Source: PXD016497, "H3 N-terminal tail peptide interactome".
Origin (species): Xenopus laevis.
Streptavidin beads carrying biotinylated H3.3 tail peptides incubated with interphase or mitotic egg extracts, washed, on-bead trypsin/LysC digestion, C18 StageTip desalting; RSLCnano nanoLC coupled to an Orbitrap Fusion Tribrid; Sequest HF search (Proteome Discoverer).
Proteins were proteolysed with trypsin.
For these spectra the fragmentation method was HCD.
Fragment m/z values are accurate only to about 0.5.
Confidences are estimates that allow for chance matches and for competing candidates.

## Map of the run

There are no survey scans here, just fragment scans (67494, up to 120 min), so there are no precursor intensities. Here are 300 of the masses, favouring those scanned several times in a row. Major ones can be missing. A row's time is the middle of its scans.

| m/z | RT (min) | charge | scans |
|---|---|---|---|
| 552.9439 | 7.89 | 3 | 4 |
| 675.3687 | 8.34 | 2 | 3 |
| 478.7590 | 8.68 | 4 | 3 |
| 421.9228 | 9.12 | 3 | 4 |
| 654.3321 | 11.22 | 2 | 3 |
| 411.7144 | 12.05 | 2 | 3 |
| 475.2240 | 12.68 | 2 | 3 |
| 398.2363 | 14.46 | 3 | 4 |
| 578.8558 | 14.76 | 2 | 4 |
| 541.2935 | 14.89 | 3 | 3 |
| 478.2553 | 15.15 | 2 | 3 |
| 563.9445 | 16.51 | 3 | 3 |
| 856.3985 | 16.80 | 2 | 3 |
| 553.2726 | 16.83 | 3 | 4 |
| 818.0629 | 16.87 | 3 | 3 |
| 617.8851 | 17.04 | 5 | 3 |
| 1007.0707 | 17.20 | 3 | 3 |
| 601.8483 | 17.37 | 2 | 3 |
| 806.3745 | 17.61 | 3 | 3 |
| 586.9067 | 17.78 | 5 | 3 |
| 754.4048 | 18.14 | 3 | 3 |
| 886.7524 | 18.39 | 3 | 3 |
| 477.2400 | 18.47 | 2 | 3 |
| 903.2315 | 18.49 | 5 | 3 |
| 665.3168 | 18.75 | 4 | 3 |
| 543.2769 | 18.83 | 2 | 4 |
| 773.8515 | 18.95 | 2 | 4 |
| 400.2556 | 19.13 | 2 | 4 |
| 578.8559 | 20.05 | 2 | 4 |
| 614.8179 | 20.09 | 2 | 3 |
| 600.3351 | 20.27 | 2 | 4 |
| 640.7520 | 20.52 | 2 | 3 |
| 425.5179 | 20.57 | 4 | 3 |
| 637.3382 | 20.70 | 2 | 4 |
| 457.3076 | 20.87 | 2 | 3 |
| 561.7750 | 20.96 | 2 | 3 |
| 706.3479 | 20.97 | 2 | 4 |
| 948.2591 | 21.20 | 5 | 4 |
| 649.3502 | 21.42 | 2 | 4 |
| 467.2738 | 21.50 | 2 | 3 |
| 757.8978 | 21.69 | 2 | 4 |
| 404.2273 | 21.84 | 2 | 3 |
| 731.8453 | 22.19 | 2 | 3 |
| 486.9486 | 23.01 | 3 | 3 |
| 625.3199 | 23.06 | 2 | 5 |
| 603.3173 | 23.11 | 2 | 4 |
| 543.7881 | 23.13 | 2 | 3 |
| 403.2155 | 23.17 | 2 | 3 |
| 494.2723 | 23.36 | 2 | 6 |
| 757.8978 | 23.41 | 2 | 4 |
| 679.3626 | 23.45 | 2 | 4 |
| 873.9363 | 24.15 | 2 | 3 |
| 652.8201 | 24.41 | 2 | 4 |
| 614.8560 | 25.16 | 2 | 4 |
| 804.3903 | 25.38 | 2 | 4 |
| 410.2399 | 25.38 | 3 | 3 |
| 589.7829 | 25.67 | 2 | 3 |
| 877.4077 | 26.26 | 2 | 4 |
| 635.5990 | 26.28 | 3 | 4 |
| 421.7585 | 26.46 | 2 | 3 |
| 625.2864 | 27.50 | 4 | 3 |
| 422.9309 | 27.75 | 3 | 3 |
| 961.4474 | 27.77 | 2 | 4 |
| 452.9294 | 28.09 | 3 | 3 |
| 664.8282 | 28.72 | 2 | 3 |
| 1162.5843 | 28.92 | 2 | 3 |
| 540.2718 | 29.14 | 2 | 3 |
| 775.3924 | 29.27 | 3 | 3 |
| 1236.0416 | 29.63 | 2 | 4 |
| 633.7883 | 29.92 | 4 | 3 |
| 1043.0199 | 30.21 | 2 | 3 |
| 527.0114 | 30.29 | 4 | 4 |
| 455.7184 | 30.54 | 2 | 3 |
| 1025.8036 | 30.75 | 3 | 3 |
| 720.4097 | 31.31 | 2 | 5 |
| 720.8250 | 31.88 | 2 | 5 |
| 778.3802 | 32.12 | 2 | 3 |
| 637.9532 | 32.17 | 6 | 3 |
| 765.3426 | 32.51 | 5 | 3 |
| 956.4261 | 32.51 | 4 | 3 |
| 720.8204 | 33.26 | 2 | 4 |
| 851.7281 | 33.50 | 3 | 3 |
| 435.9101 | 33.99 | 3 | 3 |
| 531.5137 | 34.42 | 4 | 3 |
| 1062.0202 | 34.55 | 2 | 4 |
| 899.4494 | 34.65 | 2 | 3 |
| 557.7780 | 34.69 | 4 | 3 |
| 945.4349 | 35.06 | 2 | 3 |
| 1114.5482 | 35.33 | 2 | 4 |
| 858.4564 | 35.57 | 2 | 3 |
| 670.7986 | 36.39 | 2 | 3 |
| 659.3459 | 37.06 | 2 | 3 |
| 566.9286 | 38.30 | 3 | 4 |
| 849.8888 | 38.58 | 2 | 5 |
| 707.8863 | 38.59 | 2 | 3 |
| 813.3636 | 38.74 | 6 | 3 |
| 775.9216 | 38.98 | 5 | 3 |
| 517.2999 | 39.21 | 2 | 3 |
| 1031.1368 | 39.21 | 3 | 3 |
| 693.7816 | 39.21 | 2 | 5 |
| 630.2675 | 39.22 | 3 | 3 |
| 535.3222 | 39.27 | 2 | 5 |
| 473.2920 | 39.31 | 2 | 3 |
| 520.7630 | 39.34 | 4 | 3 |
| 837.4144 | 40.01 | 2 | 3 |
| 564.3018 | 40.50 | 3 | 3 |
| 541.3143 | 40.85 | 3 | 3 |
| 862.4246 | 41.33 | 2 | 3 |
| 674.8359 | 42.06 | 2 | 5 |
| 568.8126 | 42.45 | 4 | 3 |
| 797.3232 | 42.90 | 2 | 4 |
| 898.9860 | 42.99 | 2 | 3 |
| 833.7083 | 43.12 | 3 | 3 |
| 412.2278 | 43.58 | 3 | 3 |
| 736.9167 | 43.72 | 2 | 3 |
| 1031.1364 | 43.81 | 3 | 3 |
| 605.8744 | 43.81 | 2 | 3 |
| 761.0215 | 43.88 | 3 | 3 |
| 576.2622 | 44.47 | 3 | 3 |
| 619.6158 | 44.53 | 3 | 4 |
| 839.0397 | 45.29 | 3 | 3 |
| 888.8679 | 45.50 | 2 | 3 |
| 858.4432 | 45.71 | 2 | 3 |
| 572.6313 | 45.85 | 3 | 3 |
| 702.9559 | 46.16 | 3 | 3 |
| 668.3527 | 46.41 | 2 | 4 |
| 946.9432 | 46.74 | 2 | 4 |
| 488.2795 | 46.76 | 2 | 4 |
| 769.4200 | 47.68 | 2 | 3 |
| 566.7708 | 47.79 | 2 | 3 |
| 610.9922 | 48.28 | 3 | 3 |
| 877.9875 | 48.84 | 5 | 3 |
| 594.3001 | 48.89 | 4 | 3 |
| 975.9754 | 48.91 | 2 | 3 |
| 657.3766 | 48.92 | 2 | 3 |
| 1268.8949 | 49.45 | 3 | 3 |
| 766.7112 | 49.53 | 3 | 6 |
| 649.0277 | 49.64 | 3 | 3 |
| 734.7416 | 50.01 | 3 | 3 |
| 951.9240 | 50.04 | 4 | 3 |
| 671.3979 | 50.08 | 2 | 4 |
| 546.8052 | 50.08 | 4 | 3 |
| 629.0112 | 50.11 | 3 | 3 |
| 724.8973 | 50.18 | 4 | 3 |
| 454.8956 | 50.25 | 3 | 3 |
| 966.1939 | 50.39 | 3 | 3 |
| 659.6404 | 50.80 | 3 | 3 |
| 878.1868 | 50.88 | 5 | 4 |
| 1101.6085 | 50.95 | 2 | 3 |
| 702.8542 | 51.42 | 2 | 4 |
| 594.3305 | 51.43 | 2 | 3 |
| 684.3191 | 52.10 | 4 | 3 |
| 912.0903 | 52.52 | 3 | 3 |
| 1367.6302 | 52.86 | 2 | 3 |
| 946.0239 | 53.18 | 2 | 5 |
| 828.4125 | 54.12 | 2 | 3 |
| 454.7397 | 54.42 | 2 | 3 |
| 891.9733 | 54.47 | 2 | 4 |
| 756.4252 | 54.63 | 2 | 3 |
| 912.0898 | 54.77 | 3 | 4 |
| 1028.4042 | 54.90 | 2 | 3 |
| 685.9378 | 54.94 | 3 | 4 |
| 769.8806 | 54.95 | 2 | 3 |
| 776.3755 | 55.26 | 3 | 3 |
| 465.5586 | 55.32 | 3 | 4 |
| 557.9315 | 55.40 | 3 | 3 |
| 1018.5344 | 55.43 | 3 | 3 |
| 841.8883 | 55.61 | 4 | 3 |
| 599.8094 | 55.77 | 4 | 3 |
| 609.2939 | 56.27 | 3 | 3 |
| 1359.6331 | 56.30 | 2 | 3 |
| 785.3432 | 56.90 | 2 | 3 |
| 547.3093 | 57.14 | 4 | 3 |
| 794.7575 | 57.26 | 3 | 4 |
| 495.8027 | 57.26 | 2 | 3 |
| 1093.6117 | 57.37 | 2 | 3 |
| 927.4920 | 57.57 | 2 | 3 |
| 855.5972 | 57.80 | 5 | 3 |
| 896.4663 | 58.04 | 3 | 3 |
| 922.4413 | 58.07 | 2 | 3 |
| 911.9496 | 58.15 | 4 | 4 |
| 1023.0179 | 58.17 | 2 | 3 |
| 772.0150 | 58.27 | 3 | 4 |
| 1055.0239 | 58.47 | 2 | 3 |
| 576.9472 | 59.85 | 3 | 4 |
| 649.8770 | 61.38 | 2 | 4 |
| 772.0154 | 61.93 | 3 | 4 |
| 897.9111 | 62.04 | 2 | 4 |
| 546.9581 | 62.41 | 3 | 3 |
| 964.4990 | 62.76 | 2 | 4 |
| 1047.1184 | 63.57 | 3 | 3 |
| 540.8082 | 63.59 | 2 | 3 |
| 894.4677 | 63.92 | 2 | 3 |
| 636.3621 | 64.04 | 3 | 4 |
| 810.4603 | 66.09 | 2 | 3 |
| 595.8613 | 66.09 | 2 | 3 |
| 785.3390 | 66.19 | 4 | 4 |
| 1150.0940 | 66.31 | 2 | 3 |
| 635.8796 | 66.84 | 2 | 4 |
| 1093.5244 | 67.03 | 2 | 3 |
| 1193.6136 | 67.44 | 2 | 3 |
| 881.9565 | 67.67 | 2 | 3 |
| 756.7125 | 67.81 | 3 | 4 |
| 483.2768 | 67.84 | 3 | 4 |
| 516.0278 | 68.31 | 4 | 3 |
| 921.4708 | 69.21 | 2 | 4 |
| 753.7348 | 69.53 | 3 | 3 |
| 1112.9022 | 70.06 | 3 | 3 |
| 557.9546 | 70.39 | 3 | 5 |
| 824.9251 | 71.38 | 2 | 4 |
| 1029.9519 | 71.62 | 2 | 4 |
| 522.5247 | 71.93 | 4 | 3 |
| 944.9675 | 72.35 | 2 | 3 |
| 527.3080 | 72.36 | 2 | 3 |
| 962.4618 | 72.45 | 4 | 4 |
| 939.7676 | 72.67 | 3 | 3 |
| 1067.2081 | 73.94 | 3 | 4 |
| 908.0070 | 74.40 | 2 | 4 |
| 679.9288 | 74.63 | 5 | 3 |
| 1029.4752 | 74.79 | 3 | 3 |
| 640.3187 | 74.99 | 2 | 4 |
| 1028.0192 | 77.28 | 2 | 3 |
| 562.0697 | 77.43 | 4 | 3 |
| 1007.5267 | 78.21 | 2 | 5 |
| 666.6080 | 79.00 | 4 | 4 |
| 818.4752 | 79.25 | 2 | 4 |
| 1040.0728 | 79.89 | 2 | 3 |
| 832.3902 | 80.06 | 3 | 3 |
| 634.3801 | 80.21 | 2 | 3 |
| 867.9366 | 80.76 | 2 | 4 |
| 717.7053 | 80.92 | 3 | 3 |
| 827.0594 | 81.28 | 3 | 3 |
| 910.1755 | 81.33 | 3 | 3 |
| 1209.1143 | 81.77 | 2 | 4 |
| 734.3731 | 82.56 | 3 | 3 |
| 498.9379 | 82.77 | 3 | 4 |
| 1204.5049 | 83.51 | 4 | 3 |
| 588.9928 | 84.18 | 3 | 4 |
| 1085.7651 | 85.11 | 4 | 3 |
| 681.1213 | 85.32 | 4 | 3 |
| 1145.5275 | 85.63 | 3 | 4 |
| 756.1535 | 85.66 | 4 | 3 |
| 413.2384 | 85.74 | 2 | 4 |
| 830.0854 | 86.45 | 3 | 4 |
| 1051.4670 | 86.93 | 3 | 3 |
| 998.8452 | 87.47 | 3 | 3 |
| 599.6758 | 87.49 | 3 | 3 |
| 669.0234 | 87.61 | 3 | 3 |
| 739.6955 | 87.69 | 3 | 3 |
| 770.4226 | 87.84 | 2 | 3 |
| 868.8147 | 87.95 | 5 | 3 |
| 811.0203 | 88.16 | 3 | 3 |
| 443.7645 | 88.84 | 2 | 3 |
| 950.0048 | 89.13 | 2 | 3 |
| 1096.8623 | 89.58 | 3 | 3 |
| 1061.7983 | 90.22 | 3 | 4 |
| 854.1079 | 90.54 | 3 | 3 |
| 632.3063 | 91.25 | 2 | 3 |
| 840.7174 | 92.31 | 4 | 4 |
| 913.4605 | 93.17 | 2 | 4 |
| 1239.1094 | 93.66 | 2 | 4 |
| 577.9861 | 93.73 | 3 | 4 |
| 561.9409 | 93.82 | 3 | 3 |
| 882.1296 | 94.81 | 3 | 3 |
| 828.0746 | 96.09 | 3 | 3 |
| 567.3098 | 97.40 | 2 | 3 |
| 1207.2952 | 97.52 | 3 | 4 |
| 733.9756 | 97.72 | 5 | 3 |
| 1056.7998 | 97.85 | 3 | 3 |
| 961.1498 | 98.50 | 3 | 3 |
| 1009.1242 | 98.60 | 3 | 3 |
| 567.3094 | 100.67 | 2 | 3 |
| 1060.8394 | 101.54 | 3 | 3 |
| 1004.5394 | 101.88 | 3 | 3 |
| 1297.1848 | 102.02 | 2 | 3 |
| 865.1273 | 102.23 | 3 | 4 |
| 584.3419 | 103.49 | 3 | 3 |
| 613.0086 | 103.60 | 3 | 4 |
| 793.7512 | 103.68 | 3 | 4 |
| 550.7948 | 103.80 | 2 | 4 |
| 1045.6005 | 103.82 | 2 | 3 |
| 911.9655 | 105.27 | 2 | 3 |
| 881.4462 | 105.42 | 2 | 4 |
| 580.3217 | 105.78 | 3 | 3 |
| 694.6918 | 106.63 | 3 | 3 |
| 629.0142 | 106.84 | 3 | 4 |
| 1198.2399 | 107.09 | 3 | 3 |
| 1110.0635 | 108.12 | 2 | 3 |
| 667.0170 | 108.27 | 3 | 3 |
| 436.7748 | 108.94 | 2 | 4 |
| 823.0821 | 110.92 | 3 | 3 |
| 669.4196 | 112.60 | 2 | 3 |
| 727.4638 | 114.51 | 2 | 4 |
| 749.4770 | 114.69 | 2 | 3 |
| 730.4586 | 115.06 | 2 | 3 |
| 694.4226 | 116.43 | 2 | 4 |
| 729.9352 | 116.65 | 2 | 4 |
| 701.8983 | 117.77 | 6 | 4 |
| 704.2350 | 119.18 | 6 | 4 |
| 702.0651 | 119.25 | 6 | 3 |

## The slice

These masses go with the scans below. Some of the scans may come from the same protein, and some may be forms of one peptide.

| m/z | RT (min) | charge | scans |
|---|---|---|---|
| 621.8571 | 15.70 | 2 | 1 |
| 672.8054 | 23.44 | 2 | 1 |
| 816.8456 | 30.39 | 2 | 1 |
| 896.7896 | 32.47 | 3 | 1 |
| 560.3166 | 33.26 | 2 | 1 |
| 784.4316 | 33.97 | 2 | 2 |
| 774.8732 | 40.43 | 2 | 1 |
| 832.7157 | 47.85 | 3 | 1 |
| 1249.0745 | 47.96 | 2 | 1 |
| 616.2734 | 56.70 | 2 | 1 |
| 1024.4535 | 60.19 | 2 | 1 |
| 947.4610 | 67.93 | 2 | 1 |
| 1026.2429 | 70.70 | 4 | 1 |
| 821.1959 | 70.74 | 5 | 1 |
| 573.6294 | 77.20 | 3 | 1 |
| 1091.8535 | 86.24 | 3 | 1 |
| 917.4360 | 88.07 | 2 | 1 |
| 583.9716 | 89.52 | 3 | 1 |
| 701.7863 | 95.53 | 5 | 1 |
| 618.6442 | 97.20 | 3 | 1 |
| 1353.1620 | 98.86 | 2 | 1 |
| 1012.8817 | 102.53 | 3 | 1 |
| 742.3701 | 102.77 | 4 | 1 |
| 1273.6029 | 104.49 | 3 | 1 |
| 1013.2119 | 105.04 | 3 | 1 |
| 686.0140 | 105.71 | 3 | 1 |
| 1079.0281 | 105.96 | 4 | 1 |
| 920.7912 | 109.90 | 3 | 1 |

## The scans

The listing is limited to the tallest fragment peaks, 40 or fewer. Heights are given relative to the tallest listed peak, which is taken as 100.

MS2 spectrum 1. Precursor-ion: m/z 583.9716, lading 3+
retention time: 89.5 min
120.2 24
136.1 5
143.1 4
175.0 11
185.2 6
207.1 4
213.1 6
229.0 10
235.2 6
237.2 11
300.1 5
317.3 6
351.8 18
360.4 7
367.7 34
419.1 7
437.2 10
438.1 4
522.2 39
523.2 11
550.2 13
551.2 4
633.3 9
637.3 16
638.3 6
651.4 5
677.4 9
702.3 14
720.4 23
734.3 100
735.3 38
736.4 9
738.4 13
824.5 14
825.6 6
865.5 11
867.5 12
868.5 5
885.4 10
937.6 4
Hits:
  HVSLLTSFMPDSFLR	0.99
Source protein: Dynactin subunit 1 (dctn1, Q6PCJ1)
Fragment ions: 734.3 y(6)+, 522.2 y(4)+, 735.3 y(6)+ isotope, 367.7 y(6)++, 120.2 imm F, 720.4 b(7)-H2O+, 637.3 y(5)+, 738.4 b(7)+, 550.2 b(5)+ or y(9)++, 867.5 b(8)-H2O+, 237.2 b(2)+, 523.2 y(4)+ isotope, 865.5 y(7)+, 175.0 y(1)+, 885.4 b(8)+, 437.2 b(4)+, 633.3 b(6)-H2O+, 419.1 b(4)-H2O+, 638.3 y(5)+ isotope, 868.5 b(8)-H2O+ isotope, 651.4 b(6)+

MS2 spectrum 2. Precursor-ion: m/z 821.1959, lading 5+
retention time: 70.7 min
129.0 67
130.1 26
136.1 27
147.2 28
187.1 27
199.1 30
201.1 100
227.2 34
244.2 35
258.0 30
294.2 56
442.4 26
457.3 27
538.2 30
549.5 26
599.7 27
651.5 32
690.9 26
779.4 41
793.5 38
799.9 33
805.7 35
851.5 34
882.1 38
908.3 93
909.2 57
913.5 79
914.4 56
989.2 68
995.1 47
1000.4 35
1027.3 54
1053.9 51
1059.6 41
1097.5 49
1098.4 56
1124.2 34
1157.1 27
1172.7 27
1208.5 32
Hits:
  DLTAHLQEVNSELRNQQEASVEKEQQPSPEMFDFK	0.90
Source protein: Dynactin subunit 1 (dctn1, Q6PCJ1)
Fragment ions: 201.1 a(2)+, 908.3 b(8)+, 913.5 y(7)+, 989.2 b(17)++, 129.0 y(1)-H2O+, 909.2 b(8)+ isotope, 914.4 y(7)+ isotope, 294.2 y(2)+, 1053.9 b(18)++, 1097.5 y(9)+, 779.4 b(7)+, 1000.4 y(8)+, 1208.5 b(11)+, 651.5 b(6)+, 538.2 b(5)+, 147.2 y(1)+, 457.3 y(7)++, 549.5 y(9)++

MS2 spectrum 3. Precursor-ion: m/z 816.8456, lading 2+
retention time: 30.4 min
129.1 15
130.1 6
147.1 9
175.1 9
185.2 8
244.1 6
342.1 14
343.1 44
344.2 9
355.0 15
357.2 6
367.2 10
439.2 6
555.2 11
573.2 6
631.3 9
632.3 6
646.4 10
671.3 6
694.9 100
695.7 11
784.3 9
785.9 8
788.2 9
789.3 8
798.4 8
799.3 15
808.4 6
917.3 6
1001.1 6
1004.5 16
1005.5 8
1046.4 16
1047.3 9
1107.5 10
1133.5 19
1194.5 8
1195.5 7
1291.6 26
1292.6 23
Hits:
  (ac)-SDPPSCSTPSSSDPAR	0.99
Source protein: Ubiquilin-4 (ubqln1.L, Q6DCM1)
Fragment ions: 694.9 y(14)++, 343.1 y(3)+, 1291.6 y(13)+, 1292.6 y(13)+ isotope, 1004.5 y(10)+, 799.3 b(8)-H2O+, 342.1 b(3)+, 1107.5 y(11)+, 646.4 y(13)++, 175.1 y(1)+, 798.4 y(8)-H2O+, 1005.5 y(10)+ isotope, 1194.5 y(12)+, 1195.5 y(12)+ isotope, 917.3 y(9)+, 439.2 b(4)+, 632.3 y(6)+

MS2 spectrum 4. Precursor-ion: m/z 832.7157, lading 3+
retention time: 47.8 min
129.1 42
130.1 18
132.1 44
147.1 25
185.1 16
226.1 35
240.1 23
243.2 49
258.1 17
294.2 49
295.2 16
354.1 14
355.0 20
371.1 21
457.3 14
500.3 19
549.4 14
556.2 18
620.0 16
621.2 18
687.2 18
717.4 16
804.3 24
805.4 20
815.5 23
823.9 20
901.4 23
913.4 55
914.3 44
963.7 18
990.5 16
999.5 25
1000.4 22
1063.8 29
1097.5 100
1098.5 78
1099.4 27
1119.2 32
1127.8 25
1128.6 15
Compared with scan 2, this peptide measures about 1605.82 Da lighter. The peaks in common include that scan's y(1)+, y(2)+, y(7)+, y(7)++, y(8)+, y(9)+ and y(9)++.
Hits:
  NQQEASVEKEQQPSPEMFDFK	0.99
Source protein: Dynactin subunit 1 (dctn1, Q6PCJ1)
Fragment ions: 1097.5 y(9)+, 1098.5 y(9)+ isotope, 913.4 y(7)+, 243.2 b(2)+, 294.2 y(2)+, 129.1 y(1)-H2O+, 226.1 b(2)-NH3+, 1063.8 y(18)++, 1127.8 y(19)++, 147.1 y(1)+, 1000.4 y(8)+, 371.1 b(3)+, 500.3 b(4)+, 556.2 y(4)+, 687.2 y(5)+, 963.7 y(16)++, 990.5 y(17)-NH3++ or y(17)-H2O++, 457.3 y(7)++, 354.1 b(3)-NH3+, 549.4 y(9)++

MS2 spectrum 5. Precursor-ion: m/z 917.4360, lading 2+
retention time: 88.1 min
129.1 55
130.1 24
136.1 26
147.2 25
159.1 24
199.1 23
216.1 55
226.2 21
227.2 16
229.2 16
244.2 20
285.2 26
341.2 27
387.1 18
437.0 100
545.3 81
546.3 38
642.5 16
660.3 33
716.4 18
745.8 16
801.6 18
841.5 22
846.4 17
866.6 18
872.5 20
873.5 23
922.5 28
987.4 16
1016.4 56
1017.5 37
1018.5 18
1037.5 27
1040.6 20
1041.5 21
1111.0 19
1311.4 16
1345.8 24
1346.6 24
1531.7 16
Hits:
  NTSWDDVGLWDPSLTK	0.99
Source protein: Activity-dependent neuroprotector Homeobox protein (adnp.L, A0A1L8ESP4)
Fragment ions: 545.3 y(5)+, 1016.4 y(9)+, 129.1 y(1)-H2O+, 216.1 b(2)+, 546.3 y(5)+ isotope, 1017.5 y(9)+ isotope, 660.3 y(6)+, 285.2 b(3)-H2O+, 147.2 y(1)+, 1346.6 y(12)+ isotope, 159.1 imm W, 1345.8 y(12)+, 199.1 b(2)-NH3+, 846.4 y(7)+, 1531.7 y(13)+

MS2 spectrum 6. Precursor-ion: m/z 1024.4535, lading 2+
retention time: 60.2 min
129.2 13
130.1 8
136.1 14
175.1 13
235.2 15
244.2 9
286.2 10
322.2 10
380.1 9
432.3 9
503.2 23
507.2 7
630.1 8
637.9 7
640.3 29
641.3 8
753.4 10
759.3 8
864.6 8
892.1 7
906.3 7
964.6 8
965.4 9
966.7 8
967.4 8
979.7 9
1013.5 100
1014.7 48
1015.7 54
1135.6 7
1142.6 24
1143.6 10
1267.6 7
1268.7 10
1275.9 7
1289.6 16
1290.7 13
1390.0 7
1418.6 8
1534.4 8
Hits:
  DGLNDDEFEPYLHAQER	0.99
Source protein: YTH domain-containing family protein (ythdf2.S, Q6NTK2)
Fragment ions: 1013.5 y(8)+, 1015.7 precursor-H2O++, 1014.7 y(8)+ isotope, 640.3 y(5)+, 1142.6 y(9)+, 503.2 y(4)+, 1289.6 y(10)+, 136.1 imm Y, 1290.7 y(10)+ isotope, 175.1 y(1)+, 753.4 y(6)+, 1143.6 y(9)+ isotope, 286.2 b(3)+, 432.3 y(3)+, 1418.6 y(11)+, 641.3 y(5)+ isotope, 630.1 b(6)+, 759.3 b(7)+, 967.4 y(16)++, 906.3 b(8)+, 507.2 y(8)++

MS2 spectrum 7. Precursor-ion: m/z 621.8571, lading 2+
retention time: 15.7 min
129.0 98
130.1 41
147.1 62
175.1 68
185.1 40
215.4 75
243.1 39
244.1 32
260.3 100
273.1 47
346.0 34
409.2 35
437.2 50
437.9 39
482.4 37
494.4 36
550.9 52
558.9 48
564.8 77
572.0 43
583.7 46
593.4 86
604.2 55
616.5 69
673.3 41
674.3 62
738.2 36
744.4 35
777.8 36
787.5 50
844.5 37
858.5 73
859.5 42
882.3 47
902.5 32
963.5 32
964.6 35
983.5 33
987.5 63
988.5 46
Hits:
  AAIEALNGKDIK	0.99
Source protein: RNA-binding protein 14 (LOC398498, Q7ZWW0)
Fragment ions: 260.3 y(2)+, 129.0 y(1)-H2O+, 858.5 y(8)+, 987.5 y(9)+, 147.1 y(1)+, 674.3 y(6)+, 550.9 y(10)++, 787.5 y(7)+, 988.5 y(9)+ isotope, 859.5 y(8)+ isotope, 494.4 y(9)++, 983.5 b(10)+

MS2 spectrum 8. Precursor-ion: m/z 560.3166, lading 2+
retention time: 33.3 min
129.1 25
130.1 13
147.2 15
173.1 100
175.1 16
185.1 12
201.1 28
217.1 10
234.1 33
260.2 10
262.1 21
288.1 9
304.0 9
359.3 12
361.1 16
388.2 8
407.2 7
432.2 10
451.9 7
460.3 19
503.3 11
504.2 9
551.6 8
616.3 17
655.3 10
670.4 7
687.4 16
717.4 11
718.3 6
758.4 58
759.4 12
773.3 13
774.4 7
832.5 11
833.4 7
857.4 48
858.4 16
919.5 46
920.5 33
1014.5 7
Hits:
  SLSDTIDKLK	0.99
Source protein: Dynactin subunit 1 (dctn1, Q6PCJ1)
Fragment ions: 173.1 a(2)+, 919.5 y(8)+, 920.5 y(8)+ isotope, 201.1 b(2)+, 129.1 y(1)-H2O+, 460.3 y(8)++, 616.3 y(5)+, 147.2 y(1)+, 359.3 y(6)++, 503.3 y(4)+, 717.4 y(6)+, 832.5 y(7)+, 260.2 y(2)+ or a(3)+, 504.2 b(5)+, 288.1 b(3)+, 551.6 precursor-H2O++, 388.2 y(3)+, 833.4 y(7)+ isotope, 1014.5 y(9)-H2O+, 718.3 y(6)+ isotope

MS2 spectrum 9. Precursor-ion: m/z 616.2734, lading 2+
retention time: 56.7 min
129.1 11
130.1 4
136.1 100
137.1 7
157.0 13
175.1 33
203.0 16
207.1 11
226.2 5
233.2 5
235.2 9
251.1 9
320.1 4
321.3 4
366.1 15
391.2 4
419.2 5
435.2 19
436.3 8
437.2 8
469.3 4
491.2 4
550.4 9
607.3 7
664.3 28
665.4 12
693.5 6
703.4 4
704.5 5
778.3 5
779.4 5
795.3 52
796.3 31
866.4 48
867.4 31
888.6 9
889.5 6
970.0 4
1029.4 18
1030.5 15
Hits:
  SDYAMNDFLR	0.99
Source protein: RNA-binding protein 14 (LOC398498, Q7ZWW0)
Fragment ions: 136.1 imm Y, 795.3 y(6)+, 866.4 y(7)+, 175.1 y(1)+, 796.3 y(6)+ isotope, 867.4 y(7)+ isotope, 664.3 y(5)+, 435.2 y(3)+, 1029.4 y(8)+, 203.0 b(2)+, 366.1 b(3)+, 1030.5 y(8)+ isotope, 157.0 y(1)-H2O+, 665.4 y(5)+ isotope, 550.4 y(4)+, 436.3 y(3)+ isotope, 607.3 precursor-H2O++, 778.3 y(6)-NH3+, 419.2 b(4)-H2O+

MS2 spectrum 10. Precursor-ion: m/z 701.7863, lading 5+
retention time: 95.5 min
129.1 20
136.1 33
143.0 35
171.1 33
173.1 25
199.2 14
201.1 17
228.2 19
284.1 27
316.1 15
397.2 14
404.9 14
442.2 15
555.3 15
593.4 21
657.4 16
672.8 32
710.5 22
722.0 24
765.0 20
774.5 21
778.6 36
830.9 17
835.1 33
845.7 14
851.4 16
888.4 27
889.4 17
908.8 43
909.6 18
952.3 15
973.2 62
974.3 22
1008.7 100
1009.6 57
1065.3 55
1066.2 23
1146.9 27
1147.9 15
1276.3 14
Hits:
  VALITGITGQDGSYLAEFLLEKGYEVHGIVRR	0.99
Source protein: GDP-mannose 4,6 dehydratase (gmds.L, Q8AVI1)
Fragment ions: 1008.7 y(17)++, 973.2 y(16)++, 1065.3 y(18)++, 908.8 y(15)++, 778.6 y(13)++, 143.0 a(2)+, 136.1 imm Y, 171.1 b(2)+, 835.1 y(14)++, 672.8 y(17)+++, 1146.9 y(19)++, 284.1 b(3)+, 722.0 y(12)++, 710.5 y(18)+++, 593.4 y(10)++, 765.0 y(19)+++, 657.4 y(11)++, 851.4 y(22)+++, 555.3 b(6)+, 199.2 b(4)++, 845.7 b(17)++, 1276.3 y(22)++, 397.2 b(4)+

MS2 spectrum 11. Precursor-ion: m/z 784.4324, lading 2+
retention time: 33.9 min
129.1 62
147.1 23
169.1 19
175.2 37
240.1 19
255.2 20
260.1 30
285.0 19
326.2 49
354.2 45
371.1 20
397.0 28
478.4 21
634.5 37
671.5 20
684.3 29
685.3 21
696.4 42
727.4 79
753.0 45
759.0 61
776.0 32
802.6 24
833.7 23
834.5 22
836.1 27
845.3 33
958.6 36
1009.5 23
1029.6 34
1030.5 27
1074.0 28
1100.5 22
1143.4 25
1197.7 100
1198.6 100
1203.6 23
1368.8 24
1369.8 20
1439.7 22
Hits:
  KAGNPAAQLLEQTAR	0.99
Source protein: Dynactin subunit 1 (dctn1, Q6PCJ1)
Fragment ions: 1197.7 y(11)+, 354.2 b(4)-NH3+, 175.2 y(1)+, 958.6 y(8)+, 1029.6 y(9)+, 1030.5 y(9)+ isotope, 1368.8 y(13)+, 1203.6 b(12)-H2O+, 1100.5 y(10)+, 1439.7 y(14)+, 371.1 b(4)+, 1369.8 y(13)+ isotope, 240.1 b(3)-NH3+

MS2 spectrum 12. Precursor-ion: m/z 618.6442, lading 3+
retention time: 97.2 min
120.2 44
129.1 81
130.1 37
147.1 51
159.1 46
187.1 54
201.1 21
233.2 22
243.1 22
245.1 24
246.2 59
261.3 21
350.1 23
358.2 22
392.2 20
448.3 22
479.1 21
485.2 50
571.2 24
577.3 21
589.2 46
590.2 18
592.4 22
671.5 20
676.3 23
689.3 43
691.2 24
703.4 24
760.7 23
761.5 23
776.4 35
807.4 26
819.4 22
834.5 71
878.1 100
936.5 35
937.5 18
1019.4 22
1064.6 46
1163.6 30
Hits:
  VSFDELVKEMVESDVK	0.99
Source protein: GDP-mannose 4,6 dehydratase (gmds.L, Q8AVI1)
Fragment ions: 878.1 y(15)++, 129.1 y(1)-H2O+, 834.5 y(14)++, 246.2 y(2)+, 187.1 b(2)+, 147.1 y(1)+, 1064.6 y(9)+, 159.1 a(2)+, 120.2 imm F, 936.5 y(8)+, 1163.6 y(10)+, 807.4 y(7)+, 703.4 y(12)++, 691.2 b(6)+, 676.3 y(6)+, 760.7 y(13)++, 448.3 y(4)+, 577.3 y(5)+, 937.5 y(8)+ isotope

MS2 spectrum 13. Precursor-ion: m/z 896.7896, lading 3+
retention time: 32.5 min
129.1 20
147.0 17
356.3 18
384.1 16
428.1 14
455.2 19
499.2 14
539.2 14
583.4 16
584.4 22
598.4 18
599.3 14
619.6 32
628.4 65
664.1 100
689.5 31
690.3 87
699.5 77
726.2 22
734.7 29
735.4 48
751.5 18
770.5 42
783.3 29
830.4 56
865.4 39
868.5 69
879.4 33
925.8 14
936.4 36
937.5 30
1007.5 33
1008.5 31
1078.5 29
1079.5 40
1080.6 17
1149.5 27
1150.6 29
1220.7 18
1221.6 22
Hits:
  ALAQASSKPATSAAAAAAAAAANSNSSTQK	0.99
Source protein: Activity-dependent neuroprotector Homeobox protein (adnp.L, A0A1L8ESP4)
Fragment ions: 664.1 b(15)++, 690.3 b(16)-H2O++, 699.5 b(16)++, 628.4 b(14)++, 735.4 b(17)++, 770.5 b(18)++, 865.4 y(8)+, 936.4 y(9)+, 1007.5 y(10)+, 1078.5 y(11)+, 1149.5 y(12)+, 726.2 b(17)-H2O++, 129.1 y(1)-H2O+, 455.2 b(5)+, 751.5 y(7)+, 356.3 a(4)+, 1220.7 y(13)+, 147.0 y(1)+, 384.1 b(4)+, 428.1 b(9)++

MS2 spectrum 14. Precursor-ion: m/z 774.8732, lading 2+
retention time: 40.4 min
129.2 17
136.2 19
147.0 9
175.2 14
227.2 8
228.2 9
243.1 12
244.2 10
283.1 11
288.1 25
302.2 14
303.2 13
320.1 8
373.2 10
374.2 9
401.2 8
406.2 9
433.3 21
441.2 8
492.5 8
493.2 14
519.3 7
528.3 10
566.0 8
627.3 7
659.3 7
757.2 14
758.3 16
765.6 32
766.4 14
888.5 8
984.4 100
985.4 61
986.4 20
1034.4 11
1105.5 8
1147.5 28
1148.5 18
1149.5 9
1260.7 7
Hits:
  VGMLYPEMSVHER via the M+1 peak	0.99
Source protein: Dynactin subunit 1 (dctn1, Q6PCJ1)
Fragment ions: 984.4 y(8)+, 985.4 y(8)+ isotope, 765.6 precursor-H2O++, 1147.5 y(9)+, 288.1 b(3)+, 136.2 imm Y, 1148.5 y(9)+ isotope, 129.2 a(2)+, 758.3 y(6)+, 493.2 y(8)++, 175.2 y(1)+, 373.2 a(4)+, 401.2 b(4)+, 441.2 y(3)+, 627.3 y(5)+, 1260.7 y(10)+

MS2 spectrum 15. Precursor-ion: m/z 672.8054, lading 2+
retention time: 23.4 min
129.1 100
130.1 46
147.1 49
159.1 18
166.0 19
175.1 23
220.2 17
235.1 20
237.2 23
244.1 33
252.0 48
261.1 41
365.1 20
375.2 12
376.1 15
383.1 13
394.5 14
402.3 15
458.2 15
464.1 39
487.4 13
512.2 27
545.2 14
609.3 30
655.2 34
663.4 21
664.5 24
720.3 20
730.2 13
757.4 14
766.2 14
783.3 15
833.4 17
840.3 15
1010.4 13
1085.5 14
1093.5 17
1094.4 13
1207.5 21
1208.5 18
Hits:
  HNMEIGTWDNK	0.99
Source protein: YTH domain-containing family protein (ythdf2.S, Q6NTK2)
Fragment ions: 129.1 y(1)-H2O+, 147.1 y(1)+, 252.0 b(2)+, 261.1 y(2)+, 244.1 y(2)-NH3+, 512.2 b(4)+, 663.4 y(5)+, 1207.5 y(10)+, 235.1 b(2)-NH3+, 365.1 b(3)-H2O+, 720.3 y(6)+, 1208.5 y(10)+ isotope, 159.1 imm W, 1093.5 y(9)+, 833.4 y(7)+, 783.3 b(7)+, 376.1 y(3)+, 545.2 y(4)-NH3+, 766.2 b(7)-NH3+, 383.1 b(3)+, 1094.4 y(9)+ isotope

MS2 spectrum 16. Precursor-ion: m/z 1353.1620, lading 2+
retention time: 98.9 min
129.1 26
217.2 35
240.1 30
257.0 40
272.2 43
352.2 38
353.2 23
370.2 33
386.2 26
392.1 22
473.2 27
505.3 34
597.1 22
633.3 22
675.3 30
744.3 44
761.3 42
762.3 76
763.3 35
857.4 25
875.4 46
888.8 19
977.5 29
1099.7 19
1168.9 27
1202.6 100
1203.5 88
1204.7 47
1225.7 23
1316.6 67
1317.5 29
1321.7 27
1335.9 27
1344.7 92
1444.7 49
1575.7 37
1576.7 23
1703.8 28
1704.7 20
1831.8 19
Hits:
  QQLPFFLQQMQNPETLSAMSNPR	0.99
Source protein: Ubiquilin-4 (ubqln1.L, Q6DCM1)
Fragment ions: 1202.6 y(11)+, 1203.5 y(11)+ isotope, 762.3 y(7)+, 1316.6 y(12)+, 1444.7 y(13)+, 875.4 y(8)+, 744.3 b(6)-NH3+ or y(7)-H2O+, 272.2 y(2)+, 761.3 b(6)+, 257.0 b(2)+, 352.2 b(3)-H2O+, 1575.7 y(14)+, 763.3 y(7)+ isotope, 370.2 b(3)+, 240.1 b(2)-NH3+, 675.3 y(6)+, 1317.5 y(12)+ isotope, 1703.8 y(15)+, 1168.9 y(20)++, 473.2 y(4)+, 386.2 y(3)+, 857.4 b(7)-NH3+ or y(8)-H2O+, 1576.7 y(14)+ isotope, 597.1 b(5)-NH3+, 1704.7 y(15)+ isotope, 1831.8 y(16)+

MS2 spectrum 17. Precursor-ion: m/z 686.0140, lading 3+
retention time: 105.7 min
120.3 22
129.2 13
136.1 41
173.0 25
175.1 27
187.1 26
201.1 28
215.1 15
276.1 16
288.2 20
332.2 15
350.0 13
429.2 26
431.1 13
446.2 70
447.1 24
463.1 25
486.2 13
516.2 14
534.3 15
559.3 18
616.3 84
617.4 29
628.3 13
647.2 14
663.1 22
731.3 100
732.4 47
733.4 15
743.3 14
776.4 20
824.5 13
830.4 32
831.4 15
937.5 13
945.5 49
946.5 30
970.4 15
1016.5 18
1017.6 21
Hits:
  ISFDLAEYTADVDGLGTLR	0.98
Source protein: GDP-mannose 4,6 dehydratase (gmds.L, Q8AVI1)
Fragment ions: 731.3 y(7)+, 616.3 y(6)+, 446.2 y(4)+, 945.5 y(9)+, 732.4 y(7)+ isotope, 136.1 imm Y, 830.4 y(8)+, 946.5 y(9)+ isotope, 617.4 y(6)+ isotope, 201.1 b(2)+, 175.1 y(1)+, 429.2 y(4)-NH3+, 173.0 a(2)+, 463.1 b(4)+, 447.1 y(4)+ isotope, 663.1 b(12)++, 776.4 b(7)+, 288.2 y(2)+, 1016.5 y(10)+, 559.3 y(5)+, 831.4 y(8)+ isotope, 647.2 b(6)+

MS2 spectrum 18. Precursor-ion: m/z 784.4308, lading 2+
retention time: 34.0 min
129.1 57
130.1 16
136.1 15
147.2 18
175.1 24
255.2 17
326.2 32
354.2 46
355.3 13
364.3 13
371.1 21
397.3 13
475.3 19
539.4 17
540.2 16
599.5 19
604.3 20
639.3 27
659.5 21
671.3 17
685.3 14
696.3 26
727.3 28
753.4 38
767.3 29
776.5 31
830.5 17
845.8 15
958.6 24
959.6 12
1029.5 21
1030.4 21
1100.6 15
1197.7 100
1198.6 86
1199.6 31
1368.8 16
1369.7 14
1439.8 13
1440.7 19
The same precursor as scan 11 and at about the same time. Shared peaks include that scan's b(4)+, y(1)+, y(8)+, y(9)+, y(10)+, y(11)+, y(13)+ and y(14)+.
Hits:
  KAGNPAAQLLEQTAR	0.99
Source protein: Dynactin subunit 1 (dctn1, Q6PCJ1)
Fragment ions: 1197.7 y(11)+, 1198.6 y(11)+ isotope, 354.2 b(4)-NH3+, 958.6 y(8)+, 175.1 y(1)+, 371.1 b(4)+, 1029.5 y(9)+, 604.3 y(5)+, 599.5 y(11)++, 475.3 y(4)+, 539.4 b(6)+, 830.5 y(7)+, 1368.8 y(13)+, 1100.6 y(10)+, 685.3 y(13)++, 1369.7 y(13)+ isotope, 355.3 b(4)-NH3+ isotope, 1439.8 y(14)+, 959.6 y(8)+ isotope

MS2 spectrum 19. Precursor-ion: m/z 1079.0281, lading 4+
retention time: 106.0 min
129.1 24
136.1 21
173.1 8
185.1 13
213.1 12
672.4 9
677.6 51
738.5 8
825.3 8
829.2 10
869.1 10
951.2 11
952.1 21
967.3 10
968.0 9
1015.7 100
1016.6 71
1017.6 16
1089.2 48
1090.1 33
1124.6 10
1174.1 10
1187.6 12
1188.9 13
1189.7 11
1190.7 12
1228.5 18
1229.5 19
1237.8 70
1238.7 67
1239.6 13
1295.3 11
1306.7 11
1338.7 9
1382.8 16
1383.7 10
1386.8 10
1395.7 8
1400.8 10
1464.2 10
Hits:
  VLEDTLSEITGDLYSSDPSLFPPVSMTTDVSGRPASEDRK via the M+1 peak	0.90
Source protein: Calcineurin-binding protein cabin-1 (cabin1.L, A0A1L8I0F0)
Fragment ions: 1015.7 y(9)+ or y(19)++, 1237.8 y(23)++, 1089.2 y(20)++, 129.1 y(1)-H2O+, 136.1 imm Y, 1188.9 y(22)++, 185.1 a(2)+, 1190.7 b(22)++, 213.1 b(2)+, 1295.3 y(24)++, 869.1 y(16)++, 1386.8 b(13)+, 1400.8 y(13)-NH3+, 1464.2 y(27)++, 967.3 y(18)++, 1338.7 y(25)++

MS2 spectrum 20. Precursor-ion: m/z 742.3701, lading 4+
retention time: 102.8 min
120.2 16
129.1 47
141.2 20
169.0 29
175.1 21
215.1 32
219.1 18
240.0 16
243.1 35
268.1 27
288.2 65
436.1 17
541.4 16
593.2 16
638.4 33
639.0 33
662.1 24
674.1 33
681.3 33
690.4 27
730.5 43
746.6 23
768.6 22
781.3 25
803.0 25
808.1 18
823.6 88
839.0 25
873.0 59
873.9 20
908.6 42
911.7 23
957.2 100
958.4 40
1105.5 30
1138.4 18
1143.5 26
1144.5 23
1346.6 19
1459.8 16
Hits:
  AFLHAGQESSDFAILLKDLETSCSDIR	0.90
Source protein: Dynactin subunit 1 (dctn1, Q6PCJ1)
Fragment ions: 288.2 y(2)+, 681.3 b(13)++, 690.4 y(12)++, 1143.5 b(11)+, 781.3 y(7)+, 839.0 y(15)++, 1144.5 b(11)+ isotope, 746.6 y(13)++, 175.1 y(1)+, 219.1 b(2)+, 1138.4 y(10)+, 120.2 imm F, 593.2 y(5)+

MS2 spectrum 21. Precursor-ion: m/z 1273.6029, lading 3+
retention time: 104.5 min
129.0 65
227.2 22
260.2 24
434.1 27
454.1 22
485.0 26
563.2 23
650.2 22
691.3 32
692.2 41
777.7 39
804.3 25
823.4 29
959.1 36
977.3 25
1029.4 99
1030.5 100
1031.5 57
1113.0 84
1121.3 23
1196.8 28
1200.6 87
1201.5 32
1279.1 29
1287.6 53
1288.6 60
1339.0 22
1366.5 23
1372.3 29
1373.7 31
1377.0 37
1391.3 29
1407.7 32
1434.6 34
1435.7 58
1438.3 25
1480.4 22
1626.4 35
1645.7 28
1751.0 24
Hits:
  SMMQSLGQNPELAAQVMQNNPLFSGNPQLQEQMR via the M+2 peak	0.45
  SMMQSLGQNPELAAQVMQNNPLFSGN(deam)PQLQEQMR via the M+1 peak	0.25
  SMMQSLGQNPELAAQVMQNNPLFSGNPQ(deam)LQEQMR via the M+1 peak	0.10
Source protein: Ubiquilin-4 (ubqln1.L, Q6DCM1), if the peptide is right
Fragment ions, taking the likeliest candidate: 1029.4 y(8)+, 1200.6 y(10)+, 1288.6 a(12)+, 1287.6 y(11)+, 1434.6 y(12)+, 1201.5 y(10)+ isotope, 691.3 y(5)+, 823.4 y(14)++, 1372.3 y(24)++, 434.1 y(3)+, 804.3 y(6)+, 563.2 y(4)+

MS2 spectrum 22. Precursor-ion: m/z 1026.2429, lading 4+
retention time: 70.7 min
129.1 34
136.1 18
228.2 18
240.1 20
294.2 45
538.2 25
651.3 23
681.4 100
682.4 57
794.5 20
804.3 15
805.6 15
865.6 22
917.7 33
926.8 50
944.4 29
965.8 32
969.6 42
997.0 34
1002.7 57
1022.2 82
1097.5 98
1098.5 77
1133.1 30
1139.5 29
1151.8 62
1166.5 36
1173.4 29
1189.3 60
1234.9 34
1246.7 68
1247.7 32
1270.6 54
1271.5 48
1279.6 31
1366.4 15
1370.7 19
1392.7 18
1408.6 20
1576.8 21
The same neutral mass as scan 2, in a different charge state and at about the same time. Recurring here: that scan's b(5)+, b(6)+, y(2)+ and y(9)+.
Hits:
  DLTAHLQEVNSELRNQQEASVEKEQQPSPEMFDFK	0.90
Source protein: Dynactin subunit 1 (dctn1, Q6PCJ1)
Fragment ions: 1097.5 y(9)+, 1098.5 y(9)+ isotope, 1246.7 b(22)++, 1189.3 y(30)+++, 1002.7 b(26)+++, 1270.6 b(33)+++, 294.2 y(2)+, 129.1 y(1)-H2O+, 1234.9 y(31)+++, 965.8 y(24)+++, 1139.5 b(30)+++, 1173.4 b(21)-H2O++ or b(21)-NH3++, 538.2 b(5)+, 651.3 b(6)+, 804.3 b(14)++, 1366.4 b(24)-H2O++

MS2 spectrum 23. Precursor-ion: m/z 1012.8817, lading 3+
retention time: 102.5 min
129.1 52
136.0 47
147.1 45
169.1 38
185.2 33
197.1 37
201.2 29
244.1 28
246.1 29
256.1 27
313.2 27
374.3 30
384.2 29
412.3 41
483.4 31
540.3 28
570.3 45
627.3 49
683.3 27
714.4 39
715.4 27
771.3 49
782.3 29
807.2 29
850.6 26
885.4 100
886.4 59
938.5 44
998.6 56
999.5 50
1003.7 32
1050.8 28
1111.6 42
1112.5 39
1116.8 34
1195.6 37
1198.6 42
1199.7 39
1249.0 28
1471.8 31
Hits:
  GVPASGVASIVSGLAGGVSSGQSLINGSGPVQVK	0.90
Source protein: Dynactin subunit 1 (dctn1, Q6PCJ1)
Fragment ions: 885.4 y(9)+, 886.4 y(9)+ isotope, 998.6 y(10)+, 129.1 a(2)+ or y(1)-H2O+, 627.3 y(6)+, 771.3 y(8)+, 570.3 y(5)+, 147.1 y(1)+, 938.5 b(11)+, 1198.6 y(12)+, 1111.6 y(11)+, 412.3 b(5)+, 714.4 y(7)+, 1195.6 b(14)+, 374.3 y(3)+, 246.1 y(2)+, 384.2 a(5)+, 540.3 a(7)+

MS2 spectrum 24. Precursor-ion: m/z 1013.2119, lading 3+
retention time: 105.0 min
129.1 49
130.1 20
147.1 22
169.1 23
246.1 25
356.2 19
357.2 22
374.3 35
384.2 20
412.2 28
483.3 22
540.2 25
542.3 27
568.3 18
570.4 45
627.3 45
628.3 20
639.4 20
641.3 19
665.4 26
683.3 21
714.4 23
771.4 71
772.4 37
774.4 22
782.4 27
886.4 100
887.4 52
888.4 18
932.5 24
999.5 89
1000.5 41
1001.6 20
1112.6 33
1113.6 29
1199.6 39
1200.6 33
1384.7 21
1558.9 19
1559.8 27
Relative to scan 23, the neutral mass is about 0.99 Da heavier. The peaks in common include that scan's b(5)+, y(1)+, y(2)+, y(3)+, y(5)+, y(6)+, y(7)+ and y(8)+.
Hits:
  GVPASGVASIVSGLAGGVSSGQSLIN(deam)GSGPVQVK	0.85
Source protein: Dynactin subunit 1 (dctn1, Q6PCJ1)
Fragment ions: 886.4 y(9)+, 999.5 y(10)+, 771.4 y(8)+, 887.4 y(9)+ isotope, 129.1 a(2)+ or y(1)-H2O+, 570.4 y(5)+, 627.3 y(6)+, 1000.5 y(10)+ isotope, 1199.6 y(12)+, 772.4 y(8)+ isotope, 374.3 y(3)+, 1112.6 y(11)+, 1200.6 y(12)+ isotope, 1113.6 y(11)+ isotope, 412.2 b(5)+, 540.2 a(7)+, 246.1 y(2)+, 714.4 y(7)+, 147.1 y(1)+, 357.2 y(3)-NH3+, 1384.7 y(14)+, 384.2 a(5)+, 628.3 y(6)+ isotope, 639.4 b(8)+, 1558.9 y(16)+, 356.2 y(3)-H2O+, 568.3 b(7)+

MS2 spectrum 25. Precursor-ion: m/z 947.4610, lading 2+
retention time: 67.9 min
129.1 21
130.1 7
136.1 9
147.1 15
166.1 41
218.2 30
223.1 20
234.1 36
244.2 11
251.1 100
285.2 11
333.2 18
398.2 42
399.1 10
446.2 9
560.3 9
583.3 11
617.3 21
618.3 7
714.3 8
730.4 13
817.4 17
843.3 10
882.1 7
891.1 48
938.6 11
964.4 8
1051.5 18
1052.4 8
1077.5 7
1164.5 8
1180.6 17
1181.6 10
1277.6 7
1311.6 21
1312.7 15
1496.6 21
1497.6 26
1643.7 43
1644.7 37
Hits:
  IHFGQMESFSLGNLDAK	0.99
Source protein: a variant or close relative of GDP-mannose 4,6 dehydratase (gmds.L, Q8AVI1)
Fragment ions: 251.1 b(2)+, 891.1 y(16)++, 1643.7 y(15)+, 398.2 b(3)+, 1644.7 y(15)+ isotope, 218.2 y(2)+, 129.1 y(1)-H2O+, 617.3 y(6)+, 1496.6 y(14)+, 1311.6 y(12)+, 223.1 a(2)+, 333.2 y(3)+, 1051.5 y(10)+, 817.4 y(8)+, 1180.6 y(11)+, 147.1 y(1)+, 1312.7 y(12)+ isotope, 730.4 y(7)+, 583.3 b(5)+, 938.6 precursor-H2O++, 843.3 b(7)+, 399.1 b(3)+ isotope, 1181.6 y(11)+ isotope, 446.2 y(4)+, 560.3 y(5)+, 964.4 y(9)+, 1164.5 b(10)+, 714.3 b(6)+, 1052.4 y(10)+ isotope, 882.1 y(16)-H2O++, 1077.5 b(9)+, 618.3 y(6)+ isotope, 1277.6 b(11)+

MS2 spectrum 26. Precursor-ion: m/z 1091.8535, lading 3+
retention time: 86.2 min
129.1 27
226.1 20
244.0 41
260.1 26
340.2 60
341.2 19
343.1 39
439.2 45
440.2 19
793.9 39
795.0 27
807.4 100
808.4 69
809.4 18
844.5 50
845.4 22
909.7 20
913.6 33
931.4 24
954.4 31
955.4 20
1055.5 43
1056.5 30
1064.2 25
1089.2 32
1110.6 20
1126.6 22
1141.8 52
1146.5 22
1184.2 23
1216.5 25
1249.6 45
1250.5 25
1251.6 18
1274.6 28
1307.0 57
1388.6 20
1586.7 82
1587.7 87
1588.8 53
Hits:
  NEVMKETVSQCPGANVPTDFATFPSTDFIK	0.90
Source protein: Dynactin subunit 1 (dctn1, Q6PCJ1)
Fragment ions: 807.4 y(7)+, 1587.7 y(14)+ isotope, 1586.7 y(14)+, 844.5 b(16)++, 1249.6 b(11)+, 1055.5 y(9)+, 244.0 b(2)+, 793.9 y(14)++, 343.1 b(3)+, 954.4 y(8)+, 1056.5 y(9)+ isotope, 129.1 y(1)-H2O+, 260.1 y(2)+, 1250.5 b(11)+ isotope, 1064.2 y(20)++, 931.4 b(8)+, 1126.6 y(10)+, 1146.5 b(10)+, 226.1 b(2)-H2O+, 955.4 y(8)+ isotope, 1388.6 y(12)+

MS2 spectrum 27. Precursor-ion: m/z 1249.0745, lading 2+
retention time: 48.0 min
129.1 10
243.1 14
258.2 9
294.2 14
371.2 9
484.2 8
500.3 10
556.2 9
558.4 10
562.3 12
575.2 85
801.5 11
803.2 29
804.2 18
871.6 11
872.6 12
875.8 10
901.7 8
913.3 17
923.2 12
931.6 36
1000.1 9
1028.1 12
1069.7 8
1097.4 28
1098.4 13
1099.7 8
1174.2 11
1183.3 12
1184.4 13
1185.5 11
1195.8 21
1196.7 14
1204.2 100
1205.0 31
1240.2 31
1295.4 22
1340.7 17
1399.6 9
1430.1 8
Hits:
  NQQEASVEKEQQPSPEMFDFK via the M+1 peak	0.90
Source protein: Dynactin subunit 1 (dctn1, Q6PCJ1)
Fragment ions: 1097.4 y(9)+, 913.3 y(7)+, 294.2 y(2)+, 243.1 b(2)+, 1098.4 y(9)+ isotope, 129.1 y(1)-H2O+, 500.3 b(4)+, 1399.6 b(12)+, 556.2 y(4)+, 371.2 b(3)+, 1000.1 y(8)+

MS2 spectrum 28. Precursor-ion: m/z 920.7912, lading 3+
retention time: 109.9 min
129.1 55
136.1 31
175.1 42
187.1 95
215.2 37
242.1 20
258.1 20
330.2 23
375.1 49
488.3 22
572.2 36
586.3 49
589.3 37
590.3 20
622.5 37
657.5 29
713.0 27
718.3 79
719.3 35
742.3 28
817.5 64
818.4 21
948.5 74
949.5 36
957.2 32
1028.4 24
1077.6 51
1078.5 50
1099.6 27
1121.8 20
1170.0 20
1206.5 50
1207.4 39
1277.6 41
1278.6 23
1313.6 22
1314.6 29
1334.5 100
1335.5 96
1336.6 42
Hits:
  TIDELKEQVDAALGAEEMVETLAER	0.99
Source protein: Dynactin subunit 1 (dctn1, Q6PCJ1)
Fragment ions: 1334.5 y(12)+, 1335.5 y(12)+ isotope, 187.1 a(2)+, 718.3 y(6)+, 948.5 y(8)+, 817.5 y(7)+, 1077.6 y(9)+, 1206.5 y(10)+, 586.3 b(10)++, 375.1 y(3)+, 175.1 y(1)+, 1277.6 y(11)+, 1207.4 y(10)+ isotope, 589.3 y(5)+, 215.2 b(2)+, 572.2 b(5)+, 949.5 y(8)+ isotope, 719.3 y(6)+ isotope, 657.5 b(12)++, 742.3 b(14)++, 1028.4 a(9)+, 1278.6 y(11)+ isotope, 330.2 b(3)+, 488.3 y(4)+, 1313.6 b(12)+, 818.4 y(7)+ isotope

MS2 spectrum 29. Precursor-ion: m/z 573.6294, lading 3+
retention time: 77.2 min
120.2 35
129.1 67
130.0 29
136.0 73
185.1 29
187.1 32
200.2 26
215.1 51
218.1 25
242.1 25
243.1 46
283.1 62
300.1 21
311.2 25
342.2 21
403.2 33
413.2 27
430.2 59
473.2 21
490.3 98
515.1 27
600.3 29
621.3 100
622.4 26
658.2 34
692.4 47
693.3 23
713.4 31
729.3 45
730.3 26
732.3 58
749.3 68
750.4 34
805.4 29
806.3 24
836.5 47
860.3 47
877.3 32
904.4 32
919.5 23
Hits:
  TSQLLDALQQMSANAK	0.99
Source protein: Dynactin subunit 1 (dctn1, Q6PCJ1)
Fragment ions: 621.3 y(6)+, 490.3 y(5)+, 749.3 y(7)+, 129.1 y(1)-H2O+, 430.2 b(4)+, 729.3 b(7)+, 750.4 y(7)+ isotope, 658.2 b(6)+, 403.2 y(4)+, 877.3 y(8)+, 200.2 y(2)-H2O+, 622.4 y(6)+ isotope, 730.3 b(7)+ isotope, 311.2 y(6)++, 218.1 y(2)+, 300.1 b(3)-NH3+, 473.2 y(5)-NH3+

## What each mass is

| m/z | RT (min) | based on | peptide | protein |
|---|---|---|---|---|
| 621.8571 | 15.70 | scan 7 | AAIEALNGKDIK | RNA-binding protein 14 (Q7ZWW0) |
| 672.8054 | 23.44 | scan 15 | HNMEIGTWDNK | ythdf2.S |
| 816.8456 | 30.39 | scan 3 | (ac)-SDPPSCSTPSSSDPAR | ubqln1.L |
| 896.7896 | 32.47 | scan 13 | ALAQASSKPATSAAAAAAAAAANSNSSTQK | adnp.L |
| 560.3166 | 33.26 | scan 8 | SLSDTIDKLK | dctn1 |
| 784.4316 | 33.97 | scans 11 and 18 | KAGNPAAQLLEQTAR | dctn1 |
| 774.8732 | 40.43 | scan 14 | VGMLYPEMSVHER via the M+1 peak | dctn1 |
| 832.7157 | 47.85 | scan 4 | NQQEASVEKEQQPSPEMFDFK | dctn1 |
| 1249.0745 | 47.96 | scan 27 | NQQEASVEKEQQPSPEMFDFK via the M+1 peak | dctn1 |
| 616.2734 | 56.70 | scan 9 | SDYAMNDFLR | RNA-binding protein 14 (Q7ZWW0) |
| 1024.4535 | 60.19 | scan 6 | DGLNDDEFEPYLHAQER | ythdf2.S |
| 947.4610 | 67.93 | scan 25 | IHFGQMESFSLGNLDAK | a variant or close relative of gmds.L |
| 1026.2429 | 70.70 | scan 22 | DLTAHLQEVNSELRNQQEASVEKEQQPSPEMFDFK | dctn1 |
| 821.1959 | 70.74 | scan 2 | DLTAHLQEVNSELRNQQEASVEKEQQPSPEMFDFK | dctn1 |
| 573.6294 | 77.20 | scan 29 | TSQLLDALQQMSANAK | dctn1 |
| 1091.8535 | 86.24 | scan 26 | NEVMKETVSQCPGANVPTDFATFPSTDFIK | dctn1 |
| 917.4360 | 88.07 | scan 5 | NTSWDDVGLWDPSLTK | adnp.L |
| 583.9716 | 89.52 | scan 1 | HVSLLTSFMPDSFLR | dctn1 |
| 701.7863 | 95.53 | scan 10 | VALITGITGQDGSYLAEFLLEKGYEVHGIVRR | gmds.L |
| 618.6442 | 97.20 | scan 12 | VSFDELVKEMVESDVK | gmds.L |
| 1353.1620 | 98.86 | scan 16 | QQLPFFLQQMQNPETLSAMSNPR | ubqln1.L |
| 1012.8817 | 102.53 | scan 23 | GVPASGVASIVSGLAGGVSSGQSLINGSGPVQVK | dctn1 |
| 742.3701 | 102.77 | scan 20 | AFLHAGQESSDFAILLKDLETSCSDIR | dctn1 |
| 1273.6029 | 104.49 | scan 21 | SMMQSLGQNPELAAQVMQNNPLFSGNPQLQEQMR via the M+2 peak (only a guess) | ubqln1.L, if the peptide is right |
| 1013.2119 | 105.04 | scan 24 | GVPASGVASIVSGLAGGVSSGQSLIN(deam)GSGPVQVK | dctn1 |
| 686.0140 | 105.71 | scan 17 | ISFDLAEYTADVDGLGTLR | gmds.L |
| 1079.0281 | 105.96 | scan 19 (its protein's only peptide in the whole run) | VLEDTLSEITGDLYSSDPSLFPPVSMTTDVSGRPASEDRK via the M+1 peak | cabin1.L (rests on one peptide) |
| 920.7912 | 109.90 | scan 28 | TIDELKEQVDAALGAEEMVETLAER | dctn1 |

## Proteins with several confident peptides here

- Scans 1, 2, 4, 8, 11, 14, 18, 20, 22, 23, 24, 26, 27, 28 and 29: 11 peptides of Dynactin subunit 1 (dctn1, Q6PCJ1). These scans cover residues 380-404, 480-514, 542-556, 643-655, 727-753, 1009-1042, 1108-1123, 1131-1145 and 1148-1187 of its 1232 residues.
- Scans 3 and 16: 2 peptides of Ubiquilin-4 (ubqln1.L, Q6DCM1). These scans cover residues 2-17 and 412-434 of its 564 residues. Scan 21 may belong here too.
- Scans 5 and 13: 2 peptides of Activity-dependent neuroprotector Homeobox protein (adnp.L, A0A1L8ESP4). These scans cover residues 50-65 and 417-446 of its 1097 residues.
- Scans 6 and 15: 2 peptides of YTH domain-containing family protein (ythdf2.S, Q6NTK2). These scans cover residues 27-43 and 244-254 of its 494 residues.
- Scans 7 and 9: 2 peptides of RNA-binding protein 14 (LOC398498, Q7ZWW0). These scans cover residues 192-203 and 510-519 of its 531 residues.
- Scans 10, 12, 17 and 25: 4 peptides of GDP-mannose 4,6 dehydratase (gmds.L, Q8AVI1) or of its close relatives.